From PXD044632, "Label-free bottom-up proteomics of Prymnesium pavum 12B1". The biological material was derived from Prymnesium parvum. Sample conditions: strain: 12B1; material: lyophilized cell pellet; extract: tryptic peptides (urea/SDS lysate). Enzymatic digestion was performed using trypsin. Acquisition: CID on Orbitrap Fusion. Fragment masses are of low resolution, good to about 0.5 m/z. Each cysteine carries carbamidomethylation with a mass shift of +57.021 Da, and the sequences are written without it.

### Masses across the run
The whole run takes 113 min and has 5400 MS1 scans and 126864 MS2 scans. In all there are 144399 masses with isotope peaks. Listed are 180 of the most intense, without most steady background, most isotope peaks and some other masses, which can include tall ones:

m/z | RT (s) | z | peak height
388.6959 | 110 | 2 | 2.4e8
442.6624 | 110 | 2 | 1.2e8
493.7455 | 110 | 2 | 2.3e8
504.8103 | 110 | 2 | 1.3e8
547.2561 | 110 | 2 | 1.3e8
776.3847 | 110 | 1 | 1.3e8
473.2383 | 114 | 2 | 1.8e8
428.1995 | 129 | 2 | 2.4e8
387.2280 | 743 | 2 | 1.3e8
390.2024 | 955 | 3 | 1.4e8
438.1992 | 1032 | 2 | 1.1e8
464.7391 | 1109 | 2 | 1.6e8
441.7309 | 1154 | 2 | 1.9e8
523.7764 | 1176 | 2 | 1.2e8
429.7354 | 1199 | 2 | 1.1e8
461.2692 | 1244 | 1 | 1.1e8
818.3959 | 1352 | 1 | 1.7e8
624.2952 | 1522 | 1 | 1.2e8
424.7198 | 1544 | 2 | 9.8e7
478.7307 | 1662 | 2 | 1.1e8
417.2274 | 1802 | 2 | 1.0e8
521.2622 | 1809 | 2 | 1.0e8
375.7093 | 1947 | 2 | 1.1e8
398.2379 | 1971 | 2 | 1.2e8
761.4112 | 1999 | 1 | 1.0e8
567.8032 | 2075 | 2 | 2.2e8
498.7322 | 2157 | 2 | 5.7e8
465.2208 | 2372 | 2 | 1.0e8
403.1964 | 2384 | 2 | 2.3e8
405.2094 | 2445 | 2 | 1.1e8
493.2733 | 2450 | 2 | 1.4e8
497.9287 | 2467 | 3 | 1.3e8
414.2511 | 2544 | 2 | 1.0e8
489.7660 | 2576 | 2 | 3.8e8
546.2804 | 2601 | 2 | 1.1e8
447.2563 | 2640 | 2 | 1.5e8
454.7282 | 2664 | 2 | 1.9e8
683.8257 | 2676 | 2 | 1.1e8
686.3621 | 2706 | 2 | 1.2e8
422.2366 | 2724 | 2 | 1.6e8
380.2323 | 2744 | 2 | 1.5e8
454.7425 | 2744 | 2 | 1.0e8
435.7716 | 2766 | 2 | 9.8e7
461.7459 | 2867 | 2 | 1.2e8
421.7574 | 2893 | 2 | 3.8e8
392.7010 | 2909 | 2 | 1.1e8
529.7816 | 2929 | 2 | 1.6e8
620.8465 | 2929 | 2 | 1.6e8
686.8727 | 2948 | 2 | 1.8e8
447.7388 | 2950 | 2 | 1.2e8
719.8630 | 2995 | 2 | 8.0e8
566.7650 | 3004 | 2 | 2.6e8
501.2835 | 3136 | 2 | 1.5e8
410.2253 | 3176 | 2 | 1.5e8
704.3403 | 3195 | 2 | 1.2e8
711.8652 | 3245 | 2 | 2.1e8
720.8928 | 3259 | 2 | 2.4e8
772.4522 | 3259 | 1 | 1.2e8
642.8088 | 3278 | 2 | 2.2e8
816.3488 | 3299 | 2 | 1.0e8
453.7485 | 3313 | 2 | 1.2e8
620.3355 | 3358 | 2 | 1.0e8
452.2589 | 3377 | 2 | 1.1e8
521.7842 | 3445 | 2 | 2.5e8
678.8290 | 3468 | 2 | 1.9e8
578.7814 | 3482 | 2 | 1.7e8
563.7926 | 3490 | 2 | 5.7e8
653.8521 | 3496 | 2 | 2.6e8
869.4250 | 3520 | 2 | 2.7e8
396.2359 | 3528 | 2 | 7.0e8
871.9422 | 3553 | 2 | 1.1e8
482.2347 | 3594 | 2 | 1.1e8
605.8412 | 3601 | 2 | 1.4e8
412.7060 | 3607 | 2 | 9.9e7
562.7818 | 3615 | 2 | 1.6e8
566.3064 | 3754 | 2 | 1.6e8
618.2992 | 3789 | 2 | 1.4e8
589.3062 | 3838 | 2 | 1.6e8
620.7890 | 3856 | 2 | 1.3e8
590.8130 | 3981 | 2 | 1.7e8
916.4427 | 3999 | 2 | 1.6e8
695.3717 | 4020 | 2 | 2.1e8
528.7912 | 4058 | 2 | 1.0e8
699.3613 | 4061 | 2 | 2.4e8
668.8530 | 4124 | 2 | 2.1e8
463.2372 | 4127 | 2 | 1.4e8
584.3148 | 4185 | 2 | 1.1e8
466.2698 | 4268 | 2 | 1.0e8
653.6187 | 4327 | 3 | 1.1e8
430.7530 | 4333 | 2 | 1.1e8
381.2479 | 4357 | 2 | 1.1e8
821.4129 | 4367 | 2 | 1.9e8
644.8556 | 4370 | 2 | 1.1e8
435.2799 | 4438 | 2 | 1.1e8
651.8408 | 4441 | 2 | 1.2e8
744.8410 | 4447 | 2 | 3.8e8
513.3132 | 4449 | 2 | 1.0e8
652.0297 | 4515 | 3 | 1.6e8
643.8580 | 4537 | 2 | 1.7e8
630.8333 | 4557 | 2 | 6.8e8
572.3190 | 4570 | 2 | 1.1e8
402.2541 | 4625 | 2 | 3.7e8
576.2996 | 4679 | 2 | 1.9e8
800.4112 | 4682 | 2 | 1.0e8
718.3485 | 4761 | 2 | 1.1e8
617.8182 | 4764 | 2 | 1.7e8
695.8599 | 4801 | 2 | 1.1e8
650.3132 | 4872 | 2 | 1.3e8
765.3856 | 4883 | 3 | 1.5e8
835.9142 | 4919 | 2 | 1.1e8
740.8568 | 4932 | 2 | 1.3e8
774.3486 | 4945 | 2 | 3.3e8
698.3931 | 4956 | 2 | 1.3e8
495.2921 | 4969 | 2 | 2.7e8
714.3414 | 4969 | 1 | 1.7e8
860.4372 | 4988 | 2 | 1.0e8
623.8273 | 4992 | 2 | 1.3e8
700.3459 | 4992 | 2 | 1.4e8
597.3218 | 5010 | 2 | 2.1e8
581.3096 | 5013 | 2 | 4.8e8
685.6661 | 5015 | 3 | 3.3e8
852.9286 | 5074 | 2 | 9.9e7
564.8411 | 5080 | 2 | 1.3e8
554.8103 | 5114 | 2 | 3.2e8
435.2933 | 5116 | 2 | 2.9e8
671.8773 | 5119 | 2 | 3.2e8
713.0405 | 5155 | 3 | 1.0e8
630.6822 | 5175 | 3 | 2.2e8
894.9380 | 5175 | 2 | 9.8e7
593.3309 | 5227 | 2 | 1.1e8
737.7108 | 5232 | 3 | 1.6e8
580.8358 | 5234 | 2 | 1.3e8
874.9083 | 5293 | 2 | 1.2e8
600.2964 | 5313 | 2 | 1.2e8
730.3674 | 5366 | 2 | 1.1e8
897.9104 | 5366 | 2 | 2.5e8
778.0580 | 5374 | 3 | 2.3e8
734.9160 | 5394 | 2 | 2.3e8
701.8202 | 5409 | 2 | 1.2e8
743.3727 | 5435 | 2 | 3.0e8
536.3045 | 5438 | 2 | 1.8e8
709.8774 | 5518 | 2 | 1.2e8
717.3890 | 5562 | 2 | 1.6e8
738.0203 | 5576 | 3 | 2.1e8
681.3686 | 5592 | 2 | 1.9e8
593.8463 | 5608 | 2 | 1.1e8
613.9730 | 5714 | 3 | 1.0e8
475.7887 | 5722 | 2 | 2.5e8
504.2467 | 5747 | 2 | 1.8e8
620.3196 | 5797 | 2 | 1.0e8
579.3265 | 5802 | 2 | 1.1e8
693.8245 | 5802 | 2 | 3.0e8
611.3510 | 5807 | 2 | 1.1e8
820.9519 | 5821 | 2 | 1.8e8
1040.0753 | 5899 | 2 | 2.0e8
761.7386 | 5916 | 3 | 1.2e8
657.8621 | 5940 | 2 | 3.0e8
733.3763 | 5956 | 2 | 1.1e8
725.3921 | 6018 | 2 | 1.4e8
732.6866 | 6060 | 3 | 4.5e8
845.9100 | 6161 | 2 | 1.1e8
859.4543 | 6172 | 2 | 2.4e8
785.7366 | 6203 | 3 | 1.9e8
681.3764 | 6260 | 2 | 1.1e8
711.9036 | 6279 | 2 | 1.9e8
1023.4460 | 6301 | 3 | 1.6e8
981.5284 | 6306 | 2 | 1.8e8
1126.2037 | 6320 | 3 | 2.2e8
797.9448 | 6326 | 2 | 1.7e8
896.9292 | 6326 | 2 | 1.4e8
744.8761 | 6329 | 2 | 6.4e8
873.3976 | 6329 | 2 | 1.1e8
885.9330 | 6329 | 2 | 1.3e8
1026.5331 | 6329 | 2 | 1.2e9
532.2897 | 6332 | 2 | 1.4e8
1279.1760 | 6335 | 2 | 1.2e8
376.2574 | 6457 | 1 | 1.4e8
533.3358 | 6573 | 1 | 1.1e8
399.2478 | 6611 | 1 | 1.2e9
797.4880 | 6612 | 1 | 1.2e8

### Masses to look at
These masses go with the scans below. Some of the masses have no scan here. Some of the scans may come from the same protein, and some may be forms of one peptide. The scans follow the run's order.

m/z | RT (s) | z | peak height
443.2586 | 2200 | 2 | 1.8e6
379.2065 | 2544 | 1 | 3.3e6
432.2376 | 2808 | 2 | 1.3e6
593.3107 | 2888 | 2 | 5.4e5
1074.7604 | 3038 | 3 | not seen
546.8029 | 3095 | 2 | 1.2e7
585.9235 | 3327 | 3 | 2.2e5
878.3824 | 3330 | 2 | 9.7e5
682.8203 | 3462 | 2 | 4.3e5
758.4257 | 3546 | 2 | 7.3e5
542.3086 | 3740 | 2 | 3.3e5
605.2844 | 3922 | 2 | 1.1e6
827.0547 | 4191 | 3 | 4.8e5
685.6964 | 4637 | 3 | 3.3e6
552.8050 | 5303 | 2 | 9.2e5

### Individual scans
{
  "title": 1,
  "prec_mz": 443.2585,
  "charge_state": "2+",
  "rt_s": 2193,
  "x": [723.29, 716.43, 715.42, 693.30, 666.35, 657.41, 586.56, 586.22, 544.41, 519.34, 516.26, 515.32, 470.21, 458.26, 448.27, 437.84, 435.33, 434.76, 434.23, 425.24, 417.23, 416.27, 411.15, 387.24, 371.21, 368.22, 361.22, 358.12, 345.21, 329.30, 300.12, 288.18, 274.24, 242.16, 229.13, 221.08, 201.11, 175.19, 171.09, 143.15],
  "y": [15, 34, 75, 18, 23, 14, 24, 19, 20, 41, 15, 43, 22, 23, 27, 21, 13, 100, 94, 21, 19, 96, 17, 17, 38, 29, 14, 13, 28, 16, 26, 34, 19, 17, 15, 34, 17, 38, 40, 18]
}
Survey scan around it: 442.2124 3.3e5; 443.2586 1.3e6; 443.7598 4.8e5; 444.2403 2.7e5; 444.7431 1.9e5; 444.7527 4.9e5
Best hit: VAEAVQLR [very high]
Protein: Ribosomal protein/NADH dehydrogenase domain-containing protein (AB1Y20_003780, A0AB34J5N8)
Ion assignments: {"a2": 143.15, "b2": 171.09, "y1": 175.19, "y2": 288.18, "b3": 300.12, "b4": 371.21, "y3": 416.27, "y3 13C": 417.23, "precursor-H2O(2+)": 434.23, "b5": 470.21, "y4": 515.32, "y4 13C": 516.26, "y5": 586.22, "b7-H2O": 693.30, "y6": 715.42, "y6 13C": 716.43}

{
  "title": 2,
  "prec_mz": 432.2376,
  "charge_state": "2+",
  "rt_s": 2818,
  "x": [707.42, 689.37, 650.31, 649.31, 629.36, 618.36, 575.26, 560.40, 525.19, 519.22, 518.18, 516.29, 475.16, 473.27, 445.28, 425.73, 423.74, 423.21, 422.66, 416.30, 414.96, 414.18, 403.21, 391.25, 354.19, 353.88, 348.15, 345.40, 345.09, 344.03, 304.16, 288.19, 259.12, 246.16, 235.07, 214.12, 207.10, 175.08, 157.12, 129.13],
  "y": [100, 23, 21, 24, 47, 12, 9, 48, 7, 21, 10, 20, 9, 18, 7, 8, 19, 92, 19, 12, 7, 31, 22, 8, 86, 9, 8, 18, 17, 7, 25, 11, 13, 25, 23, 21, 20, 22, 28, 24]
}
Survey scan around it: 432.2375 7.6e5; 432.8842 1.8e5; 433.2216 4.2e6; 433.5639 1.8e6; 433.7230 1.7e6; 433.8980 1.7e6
Best hit: GVFSQVAR [very high]
Protein: Aquaporin (AB1Y20_020006, A0AB34JTG8)
Ion assignments: {"a2": 129.13, "b2": 157.12, "y1": 175.08, "y2": 246.16, "b3": 304.16, "y6(2+)": 354.19, "b4": 391.25, "precursor-H2O(2+)": 423.21, "y4": 473.27, "b5": 519.22, "y5": 560.40, "b6": 618.36, "b7": 689.37, "y6": 707.42}

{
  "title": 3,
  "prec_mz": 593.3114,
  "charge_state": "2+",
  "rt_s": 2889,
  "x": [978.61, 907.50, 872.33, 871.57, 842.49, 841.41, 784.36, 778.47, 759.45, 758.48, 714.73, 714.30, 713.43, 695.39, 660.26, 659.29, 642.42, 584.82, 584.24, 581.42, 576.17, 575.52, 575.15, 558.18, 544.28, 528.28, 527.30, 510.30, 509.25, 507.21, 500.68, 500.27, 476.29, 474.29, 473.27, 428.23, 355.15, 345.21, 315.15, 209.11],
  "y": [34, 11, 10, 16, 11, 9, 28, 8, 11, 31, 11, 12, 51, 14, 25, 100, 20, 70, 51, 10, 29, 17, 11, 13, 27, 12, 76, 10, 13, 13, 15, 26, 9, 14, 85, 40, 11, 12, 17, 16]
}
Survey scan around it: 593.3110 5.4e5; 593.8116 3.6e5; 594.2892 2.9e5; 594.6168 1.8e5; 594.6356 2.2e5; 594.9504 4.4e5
Best hit: SVQLVDAPGSGR [very high]
Protein: Signal recognition particle receptor subunit beta (AB1Y20_021037, A0AB34JKW9)
Ion assignments: {"b3": 315.15, "b4": 428.23, "y5": 473.27, "y5 13C": 474.29, "y10(2+)": 500.27, "b5-H2O": 509.25, "b5": 527.30, "b5 13C": 528.28, "y6": 544.28, "precursor-H2O(2+)": 584.24, "b6": 642.42, "y7": 659.29, "y7 13C": 660.26, "b7-H2O": 695.39, "b7": 713.43, "b7 13C": 714.30, "y8": 758.48, "y8 13C": 759.45, "y9": 871.57}

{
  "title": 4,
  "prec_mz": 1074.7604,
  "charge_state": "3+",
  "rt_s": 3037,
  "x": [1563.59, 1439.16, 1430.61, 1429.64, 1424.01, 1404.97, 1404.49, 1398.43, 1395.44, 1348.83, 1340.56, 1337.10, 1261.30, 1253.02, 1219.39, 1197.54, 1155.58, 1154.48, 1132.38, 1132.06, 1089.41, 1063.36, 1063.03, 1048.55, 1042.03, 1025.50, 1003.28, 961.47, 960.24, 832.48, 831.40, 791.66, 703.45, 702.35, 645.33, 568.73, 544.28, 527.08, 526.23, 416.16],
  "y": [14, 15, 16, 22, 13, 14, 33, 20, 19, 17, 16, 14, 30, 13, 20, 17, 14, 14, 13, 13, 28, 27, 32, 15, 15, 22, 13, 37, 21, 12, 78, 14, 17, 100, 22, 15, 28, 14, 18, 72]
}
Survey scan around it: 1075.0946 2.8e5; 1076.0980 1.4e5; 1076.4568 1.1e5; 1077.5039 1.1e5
Best hit: QVEAVEKEEEEEDDDDDEEEEGTQGPSR [very high]
Protein: Eukaryotic translation initiation factor 5B (AB1Y20_020931, A0AB34JIY8)
Ion assignments: {"y4": 416.16, "y5-H2O": 526.23, "y5": 544.28, "y6": 645.33, "y7": 702.35, "y7 13C": 703.45, "y8": 831.40, "y8 13C": 832.48, "b17(2+)": 1003.28, "b9-NH3": 1025.50, "y10": 1089.41, "b19(2+)": 1132.38, "b10-NH3": 1154.48, "b21(2+)": 1261.30, "y23(2+)": 1348.83, "y24(2+)": 1398.43, "b24(2+)": 1404.49, "b25-NH3(2+) or b25-H2O(2+)": 1424.01, "b12": 1429.64, "b12 13C": 1430.61, "y14": 1563.59}

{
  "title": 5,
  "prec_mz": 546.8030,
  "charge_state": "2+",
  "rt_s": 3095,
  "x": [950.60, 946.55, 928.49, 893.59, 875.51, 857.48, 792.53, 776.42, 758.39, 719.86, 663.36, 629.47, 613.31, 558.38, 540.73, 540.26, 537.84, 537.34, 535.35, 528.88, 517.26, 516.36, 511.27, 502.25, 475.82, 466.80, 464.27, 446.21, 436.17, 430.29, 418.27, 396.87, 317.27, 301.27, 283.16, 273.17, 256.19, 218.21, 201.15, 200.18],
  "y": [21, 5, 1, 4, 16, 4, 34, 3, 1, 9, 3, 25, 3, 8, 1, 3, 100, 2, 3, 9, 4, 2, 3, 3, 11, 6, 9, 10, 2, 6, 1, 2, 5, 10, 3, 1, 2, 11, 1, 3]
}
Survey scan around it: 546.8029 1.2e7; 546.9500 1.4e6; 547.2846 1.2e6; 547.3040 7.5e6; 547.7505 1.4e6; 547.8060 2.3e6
Best hit: none found

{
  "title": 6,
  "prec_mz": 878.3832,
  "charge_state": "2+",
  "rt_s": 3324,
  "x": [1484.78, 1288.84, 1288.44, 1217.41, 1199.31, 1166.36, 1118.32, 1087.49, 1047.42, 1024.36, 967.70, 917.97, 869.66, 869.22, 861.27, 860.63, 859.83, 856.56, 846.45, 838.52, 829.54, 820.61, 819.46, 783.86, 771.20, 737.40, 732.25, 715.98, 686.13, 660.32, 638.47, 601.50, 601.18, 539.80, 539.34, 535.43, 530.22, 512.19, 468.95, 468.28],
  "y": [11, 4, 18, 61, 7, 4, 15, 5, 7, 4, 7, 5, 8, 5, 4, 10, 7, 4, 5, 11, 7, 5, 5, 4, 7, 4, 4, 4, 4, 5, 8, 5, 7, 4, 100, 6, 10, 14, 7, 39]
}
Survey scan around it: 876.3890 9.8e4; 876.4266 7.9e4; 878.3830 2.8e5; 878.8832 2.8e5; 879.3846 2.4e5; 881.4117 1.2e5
Best hit: AGGDDDEEEEAVAPVPR [very high]
Protein: Eukaryotic translation initiation factor 5B (AB1Y20_020931, A0AB34JIY8)
Ion assignments: {"y4": 468.28, "y5": 539.34, "y6": 638.47, "b7": 660.32, "b8-H2O": 771.20, "y8-H2O": 820.61, "y8": 838.52, "precursor-H2O(2+)": 869.66, "y9": 967.70, "b10": 1047.42, "b11": 1118.32, "b12-H2O": 1199.31, "b12": 1217.41, "b13": 1288.44, "b15": 1484.78}

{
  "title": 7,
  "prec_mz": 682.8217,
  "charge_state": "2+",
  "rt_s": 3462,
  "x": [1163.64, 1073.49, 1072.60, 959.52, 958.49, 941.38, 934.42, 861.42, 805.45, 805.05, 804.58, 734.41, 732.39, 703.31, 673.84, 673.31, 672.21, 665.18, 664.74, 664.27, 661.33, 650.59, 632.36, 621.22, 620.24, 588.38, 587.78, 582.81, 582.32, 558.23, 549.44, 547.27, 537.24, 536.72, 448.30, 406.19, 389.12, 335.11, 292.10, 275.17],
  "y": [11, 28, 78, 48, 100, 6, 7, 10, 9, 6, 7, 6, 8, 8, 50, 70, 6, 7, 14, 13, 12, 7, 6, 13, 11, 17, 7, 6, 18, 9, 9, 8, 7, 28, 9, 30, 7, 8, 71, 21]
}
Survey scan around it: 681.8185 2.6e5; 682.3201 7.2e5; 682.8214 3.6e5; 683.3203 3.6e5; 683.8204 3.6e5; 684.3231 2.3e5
Best hit: YQNPEANVLCR isolated at M+1 [very high]
Protein: Ribosomal protein/NADH dehydrogenase domain-containing protein (AB1Y20_003780, A0AB34J5N8)
Ion assignments: {"b2-NH3": 275.17, "b2": 292.10, "y2": 335.11, "b3-NH3": 389.12, "b3": 406.19, "y3": 448.30, "y9(2+)": 536.72, "y4": 547.27, "b5": 632.36, "y5": 661.33, "precursor-H2O(2+)": 673.31, "b6": 703.31, "y6": 732.39, "y7": 861.42, "y8-NH3": 941.38, "y8": 958.49, "y8 13C": 959.52, "y9": 1072.60, "y9 13C": 1073.49}

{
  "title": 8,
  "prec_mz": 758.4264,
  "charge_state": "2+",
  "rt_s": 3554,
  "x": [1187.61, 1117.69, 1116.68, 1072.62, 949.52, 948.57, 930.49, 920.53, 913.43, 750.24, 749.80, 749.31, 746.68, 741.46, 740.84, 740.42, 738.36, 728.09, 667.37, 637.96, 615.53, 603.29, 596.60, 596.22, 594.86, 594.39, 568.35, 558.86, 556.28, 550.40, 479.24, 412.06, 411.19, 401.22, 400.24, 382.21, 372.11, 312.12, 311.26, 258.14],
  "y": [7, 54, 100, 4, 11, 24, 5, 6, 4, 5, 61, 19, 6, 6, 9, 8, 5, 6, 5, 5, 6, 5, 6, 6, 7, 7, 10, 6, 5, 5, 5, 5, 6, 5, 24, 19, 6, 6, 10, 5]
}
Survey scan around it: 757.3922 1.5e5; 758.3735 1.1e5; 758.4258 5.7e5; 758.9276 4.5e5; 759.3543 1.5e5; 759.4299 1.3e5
Best hit: SLGAAPAPLAAP[+15.9949]APAPK [low]; alternatively SLGAAPAPLAAPAP[+15.9949]APK [very low]; alternatively SLGAAPAPLAAPAPAP[+15.9949]K [very low]
The doubt is over which residue is modified.
Protein: Eukaryotic translation initiation factor 5B (AB1Y20_020931, A0AB34JIY8), if the peptide is right
Ion assignments under the best match: {"b3": 258.14, "b4-H2O": 311.26, "b5-H2O": 382.21, "b5": 400.24, "b5 13C": 401.22, "b6-H2O": 479.24, "b7-H2O": 550.40, "y12(2+)": 558.86, "b7": 568.35, "y13(2+)": 594.39, "y6": 596.22, "y7": 667.37, "y8": 738.36, "precursor-H2O(2+)": 749.80, "b11": 920.53, "y10": 948.57, "y10 13C": 949.52, "y12": 1116.68, "y12 13C": 1117.69, "y13": 1187.61}

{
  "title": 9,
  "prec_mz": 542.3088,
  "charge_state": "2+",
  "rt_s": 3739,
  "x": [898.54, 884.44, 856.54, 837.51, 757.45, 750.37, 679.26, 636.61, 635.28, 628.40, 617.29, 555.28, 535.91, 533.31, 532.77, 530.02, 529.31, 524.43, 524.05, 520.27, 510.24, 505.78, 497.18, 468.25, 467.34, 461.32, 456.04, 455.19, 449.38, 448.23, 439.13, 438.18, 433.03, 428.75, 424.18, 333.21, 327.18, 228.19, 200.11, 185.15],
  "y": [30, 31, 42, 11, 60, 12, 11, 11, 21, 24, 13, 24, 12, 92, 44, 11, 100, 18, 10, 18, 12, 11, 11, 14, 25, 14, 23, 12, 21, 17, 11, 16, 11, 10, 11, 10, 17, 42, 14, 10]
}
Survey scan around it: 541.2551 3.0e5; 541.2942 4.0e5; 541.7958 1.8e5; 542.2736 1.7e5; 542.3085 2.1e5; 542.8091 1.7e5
Best hit: LNVEVPVGTR [very high]
Protein: RNA methyltransferase (AB1Y20_005192, A0AB34J5W3)
Ion assignments: {"a2": 200.11, "b2": 228.19, "b3": 327.18, "y3": 333.21, "y8(2+)": 428.75, "b4-H2O": 438.18, "y5": 529.31, "precursor-H2O(2+)": 533.31, "b5": 555.28, "y6": 628.40, "b6-NH3": 635.28, "y7": 757.45, "y8": 856.54}

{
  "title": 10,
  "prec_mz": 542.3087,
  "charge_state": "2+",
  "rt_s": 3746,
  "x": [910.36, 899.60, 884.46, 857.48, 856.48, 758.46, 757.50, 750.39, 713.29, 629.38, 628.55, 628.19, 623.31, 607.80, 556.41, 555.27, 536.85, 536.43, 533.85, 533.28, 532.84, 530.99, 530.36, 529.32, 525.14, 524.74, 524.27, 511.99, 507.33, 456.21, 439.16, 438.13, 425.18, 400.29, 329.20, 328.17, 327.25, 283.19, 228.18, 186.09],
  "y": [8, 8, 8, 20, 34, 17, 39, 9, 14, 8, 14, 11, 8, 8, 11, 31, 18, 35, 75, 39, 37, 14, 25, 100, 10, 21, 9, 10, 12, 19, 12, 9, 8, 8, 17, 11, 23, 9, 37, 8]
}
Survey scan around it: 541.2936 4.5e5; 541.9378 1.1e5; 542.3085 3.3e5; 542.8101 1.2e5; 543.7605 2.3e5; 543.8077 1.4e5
Same precursor as scan 9 and at about the same time. The peaks in common include that scan's b2, b3, b5, y5, y7 and y8.
Best hit: LNVEVPVGTR [high]
Protein: RNA methyltransferase (AB1Y20_005192, A0AB34J5W3)
Ion assignments: {"b2": 228.18, "b3": 327.25, "b4-NH3": 439.16, "b4": 456.21, "y5": 529.32, "y5 13C": 530.36, "precursor-H2O(2+)": 533.28, "b5": 555.27, "b5 13C": 556.41, "y7": 757.50, "y7 13C": 758.46, "y8": 856.48, "y8 13C": 857.48}

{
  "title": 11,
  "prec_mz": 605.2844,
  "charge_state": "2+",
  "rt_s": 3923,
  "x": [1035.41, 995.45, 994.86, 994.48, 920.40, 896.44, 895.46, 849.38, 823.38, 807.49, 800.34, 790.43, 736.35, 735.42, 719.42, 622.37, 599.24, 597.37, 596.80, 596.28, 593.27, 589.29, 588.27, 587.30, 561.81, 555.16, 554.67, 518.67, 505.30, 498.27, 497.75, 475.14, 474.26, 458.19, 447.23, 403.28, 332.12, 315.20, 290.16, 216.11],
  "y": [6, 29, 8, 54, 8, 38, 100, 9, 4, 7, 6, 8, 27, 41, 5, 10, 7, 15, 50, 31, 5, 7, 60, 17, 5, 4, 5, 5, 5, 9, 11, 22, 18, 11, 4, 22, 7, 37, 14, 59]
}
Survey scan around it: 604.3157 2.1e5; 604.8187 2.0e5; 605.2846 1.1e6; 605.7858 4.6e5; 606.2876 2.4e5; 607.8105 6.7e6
Best hit: TNVCFNALDR [very high]
Protein: Acetyl-coenzyme A synthetase (AB1Y20_000779, A0AB34K5T0)
Ion assignments: {"b2": 216.11, "y2": 290.16, "b3": 315.20, "y3": 403.28, "a4": 447.23, "b4-NH3": 458.19, "y4": 474.26, "b4": 475.14, "y8(2+)": 497.75, "y5": 588.27, "y5 13C": 589.29, "precursor-H2O(2+)": 596.28, "b5": 622.37, "b6-NH3": 719.42, "y6": 735.42, "b6": 736.35, "b7-NH3": 790.43, "b7": 807.49, "y7": 895.46, "y7 13C": 896.44, "b8": 920.40, "y8": 994.48, "b9": 1035.41}

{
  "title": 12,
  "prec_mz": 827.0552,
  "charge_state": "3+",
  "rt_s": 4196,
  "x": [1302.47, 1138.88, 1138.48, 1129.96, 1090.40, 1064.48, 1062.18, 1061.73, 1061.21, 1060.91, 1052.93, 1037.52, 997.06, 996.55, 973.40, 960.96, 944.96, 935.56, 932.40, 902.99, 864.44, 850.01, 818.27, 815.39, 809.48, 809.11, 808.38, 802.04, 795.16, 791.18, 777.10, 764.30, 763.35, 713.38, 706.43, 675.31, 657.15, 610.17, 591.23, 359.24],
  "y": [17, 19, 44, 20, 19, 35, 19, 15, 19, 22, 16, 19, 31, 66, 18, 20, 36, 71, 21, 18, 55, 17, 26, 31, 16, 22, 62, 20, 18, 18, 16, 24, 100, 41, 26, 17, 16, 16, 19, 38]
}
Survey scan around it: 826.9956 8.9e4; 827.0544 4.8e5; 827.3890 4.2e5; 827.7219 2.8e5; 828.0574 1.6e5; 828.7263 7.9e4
Best hit: VAADMAGNESIDKLEATGDGGATTKG [very high]
Protein: Ribosomal protein/NADH dehydrogenase domain-containing protein (AB1Y20_003780, A0AB34J5N8)
Ion assignments: {"y7": 591.23, "y8": 706.43, "b8-NH3": 713.38, "y9": 763.35, "y9 13C": 764.30, "y17-H2O(2+) or b25(3+)": 802.04, "b16(2+)": 808.38, "b17-H2O(2+)": 850.01, "y10": 864.44, "y19(2+)": 932.40, "y11": 935.56, "b19(2+)": 944.96, "y20(2+)": 960.96, "b20(2+)": 973.40, "y21(2+)": 996.55, "b22(2+)": 1037.52, "y12": 1064.48, "b24(2+)": 1138.48, "b13": 1302.47}

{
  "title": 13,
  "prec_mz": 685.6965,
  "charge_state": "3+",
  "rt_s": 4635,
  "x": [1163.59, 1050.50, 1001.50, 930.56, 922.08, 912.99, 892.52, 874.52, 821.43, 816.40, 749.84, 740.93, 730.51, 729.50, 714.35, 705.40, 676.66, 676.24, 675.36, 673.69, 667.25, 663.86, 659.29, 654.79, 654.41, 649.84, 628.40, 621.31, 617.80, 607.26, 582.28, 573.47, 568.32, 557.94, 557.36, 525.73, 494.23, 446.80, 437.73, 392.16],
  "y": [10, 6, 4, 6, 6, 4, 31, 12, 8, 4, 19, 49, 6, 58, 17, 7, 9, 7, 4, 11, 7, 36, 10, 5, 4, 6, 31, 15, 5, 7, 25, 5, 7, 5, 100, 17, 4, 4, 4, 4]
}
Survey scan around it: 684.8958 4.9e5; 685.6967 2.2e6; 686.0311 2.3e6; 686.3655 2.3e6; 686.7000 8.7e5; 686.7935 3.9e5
Best hit: IVDEHQVTQIYTAPTAIR [high]
Protein: Acetyl-coenzyme A synthetase (AB1Y20_000779, A0AB34K5T0)
Ion assignments: {"y8(2+)": 446.80, "b9(2+)": 525.73, "y5": 557.36, "b10-H2O(2+)": 573.47, "b10(2+)": 582.28, "y11(2+)": 617.80, "y6": 628.40, "b11(2+)": 663.86, "b12(2+)": 714.35, "y7": 729.50, "y7 13C": 730.51, "b13-H2O(2+)": 740.93, "b13(2+)": 749.84, "b7": 821.43, "y8-H2O": 874.52, "y8": 892.52, "y16-H2O(2+)": 912.99, "y16(2+)": 922.08, "b9": 1050.50, "b10": 1163.59}

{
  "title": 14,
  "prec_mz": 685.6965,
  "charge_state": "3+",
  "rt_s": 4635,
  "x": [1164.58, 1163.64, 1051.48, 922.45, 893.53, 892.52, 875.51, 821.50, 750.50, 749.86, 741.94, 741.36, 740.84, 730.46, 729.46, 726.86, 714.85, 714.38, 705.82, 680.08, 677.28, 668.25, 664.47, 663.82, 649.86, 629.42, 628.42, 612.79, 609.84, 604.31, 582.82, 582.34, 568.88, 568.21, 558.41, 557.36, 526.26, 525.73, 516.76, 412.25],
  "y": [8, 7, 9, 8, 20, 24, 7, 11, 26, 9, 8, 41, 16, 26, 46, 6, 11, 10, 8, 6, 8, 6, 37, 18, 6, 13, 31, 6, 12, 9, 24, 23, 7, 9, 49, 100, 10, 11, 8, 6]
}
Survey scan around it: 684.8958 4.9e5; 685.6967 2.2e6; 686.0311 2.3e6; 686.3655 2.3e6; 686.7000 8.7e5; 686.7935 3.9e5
Same precursor as scan 13 and at about the same time. Shared peaks include scan 13's b10(2+), b11(2+), b12(2+), b13(2+), y5, y6, y7 and y8.
Best hit: IVDEHQVTQIYTAPTAIR [high]
Protein: Acetyl-coenzyme A synthetase (AB1Y20_000779, A0AB34K5T0)
Ion assignments: {"b9-H2O(2+)": 516.76, "b9(2+)": 525.73, "y5": 557.36, "y5 13C": 558.41, "b10(2+)": 582.34, "y6": 628.42, "y6 13C": 629.42, "b11(2+)": 663.82, "b12(2+)": 714.85, "y7": 729.46, "y7 13C": 730.46, "b13-H2O(2+)": 740.84, "b13(2+)": 749.86, "b7": 821.50, "y8": 892.52, "b8": 922.45, "b10": 1163.64}

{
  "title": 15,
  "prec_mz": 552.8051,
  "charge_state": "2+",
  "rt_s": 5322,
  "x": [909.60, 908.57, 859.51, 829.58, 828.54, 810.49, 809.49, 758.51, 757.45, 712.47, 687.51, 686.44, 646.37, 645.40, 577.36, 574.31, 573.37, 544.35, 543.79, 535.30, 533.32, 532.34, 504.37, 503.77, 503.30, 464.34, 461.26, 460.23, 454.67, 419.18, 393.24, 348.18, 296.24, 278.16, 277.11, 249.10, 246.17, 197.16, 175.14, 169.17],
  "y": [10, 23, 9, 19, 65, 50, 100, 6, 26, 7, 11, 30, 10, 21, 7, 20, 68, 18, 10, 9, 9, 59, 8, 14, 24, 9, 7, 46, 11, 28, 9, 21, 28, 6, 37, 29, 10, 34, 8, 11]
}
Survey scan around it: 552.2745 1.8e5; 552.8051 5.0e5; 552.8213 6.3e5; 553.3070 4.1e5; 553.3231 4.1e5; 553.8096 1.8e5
Best hit: VPVPAAFFEK [high]
Protein: Acetyl-coenzyme A synthetase (AB1Y20_000779, A0AB34K5T0)
Ion assignments: {"a2": 169.17, "b2": 197.16, "b3": 296.24, "b4": 393.24, "b5": 464.34, "y9(2+)": 503.30, "b6": 535.30, "precursor-H2O(2+)": 543.79, "y6": 712.47, "y7": 809.49, "y7 13C": 810.49, "y8": 908.57, "y8 13C": 909.60}

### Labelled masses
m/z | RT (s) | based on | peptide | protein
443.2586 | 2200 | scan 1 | VAEAVQLR | Ribosomal protein/NADH dehydrogenase domain-containing protein (A0AB34J5N8)
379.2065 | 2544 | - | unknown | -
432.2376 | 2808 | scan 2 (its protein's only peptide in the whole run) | GVFSQVAR | Aquaporin (A0AB34JTG8) (rests on one peptide)
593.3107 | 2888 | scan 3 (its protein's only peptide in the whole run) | SVQLVDAPGSGR | Signal recognition particle receptor subunit beta (A0AB34JKW9) (rests on one peptide)
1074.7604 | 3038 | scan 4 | QVEAVEKEEEEEDDDDDEEEEGTQGPSR | Eukaryotic translation initiation factor 5B (A0AB34JIY8)
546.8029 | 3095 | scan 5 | unknown | -
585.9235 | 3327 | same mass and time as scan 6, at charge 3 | AGGDDDEEEEAVAPVPR | Eukaryotic translation initiation factor 5B (A0AB34JIY8)
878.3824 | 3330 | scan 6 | AGGDDDEEEEAVAPVPR | Eukaryotic translation initiation factor 5B (A0AB34JIY8)
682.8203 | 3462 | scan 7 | YQNPEANVLCR isolated at M+1 | Ribosomal protein/NADH dehydrogenase domain-containing protein (A0AB34J5N8)
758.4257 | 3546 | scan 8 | SLGAAPAPLAAP[+15.9949]APAPK (only a guess) | Eukaryotic translation initiation factor 5B (A0AB34JIY8), if the peptide is right
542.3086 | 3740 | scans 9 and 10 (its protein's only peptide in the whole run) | LNVEVPVGTR | RNA methyltransferase (A0AB34J5W3) (rests on one peptide)
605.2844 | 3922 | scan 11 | TNVCFNALDR | Acetyl-coenzyme A synthetase (A0AB34K5T0)
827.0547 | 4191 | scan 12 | VAADMAGNESIDKLEATGDGGATTKG | Ribosomal protein/NADH dehydrogenase domain-containing protein (A0AB34J5N8)
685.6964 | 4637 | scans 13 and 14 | IVDEHQVTQIYTAPTAIR | Acetyl-coenzyme A synthetase (A0AB34K5T0)
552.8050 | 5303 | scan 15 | VPVPAAFFEK | Acetyl-coenzyme A synthetase (A0AB34K5T0)

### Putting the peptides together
- Scans 1, 7 and 12: 3 peptides of Ribosomal protein/NADH dehydrogenase domain-containing protein (AB1Y20_003780, A0AB34J5N8). These scans cover residues 96-106, 153-160 and 233-258 of its 258 residues.
- Scans 4 and 6: 2 peptides of Eukaryotic translation initiation factor 5B (AB1Y20_020931, A0AB34JIY8). These scans cover residues 336-352 and 428-455 of its 1970 residues. Scan 8 may belong here too.
- Scans 11, 13, 14 and 15: 3 peptides of Acetyl-coenzyme A synthetase (AB1Y20_000779, A0AB34K5T0). These scans cover residues 51-60, 124-133 and 401-418 of its 710 residues.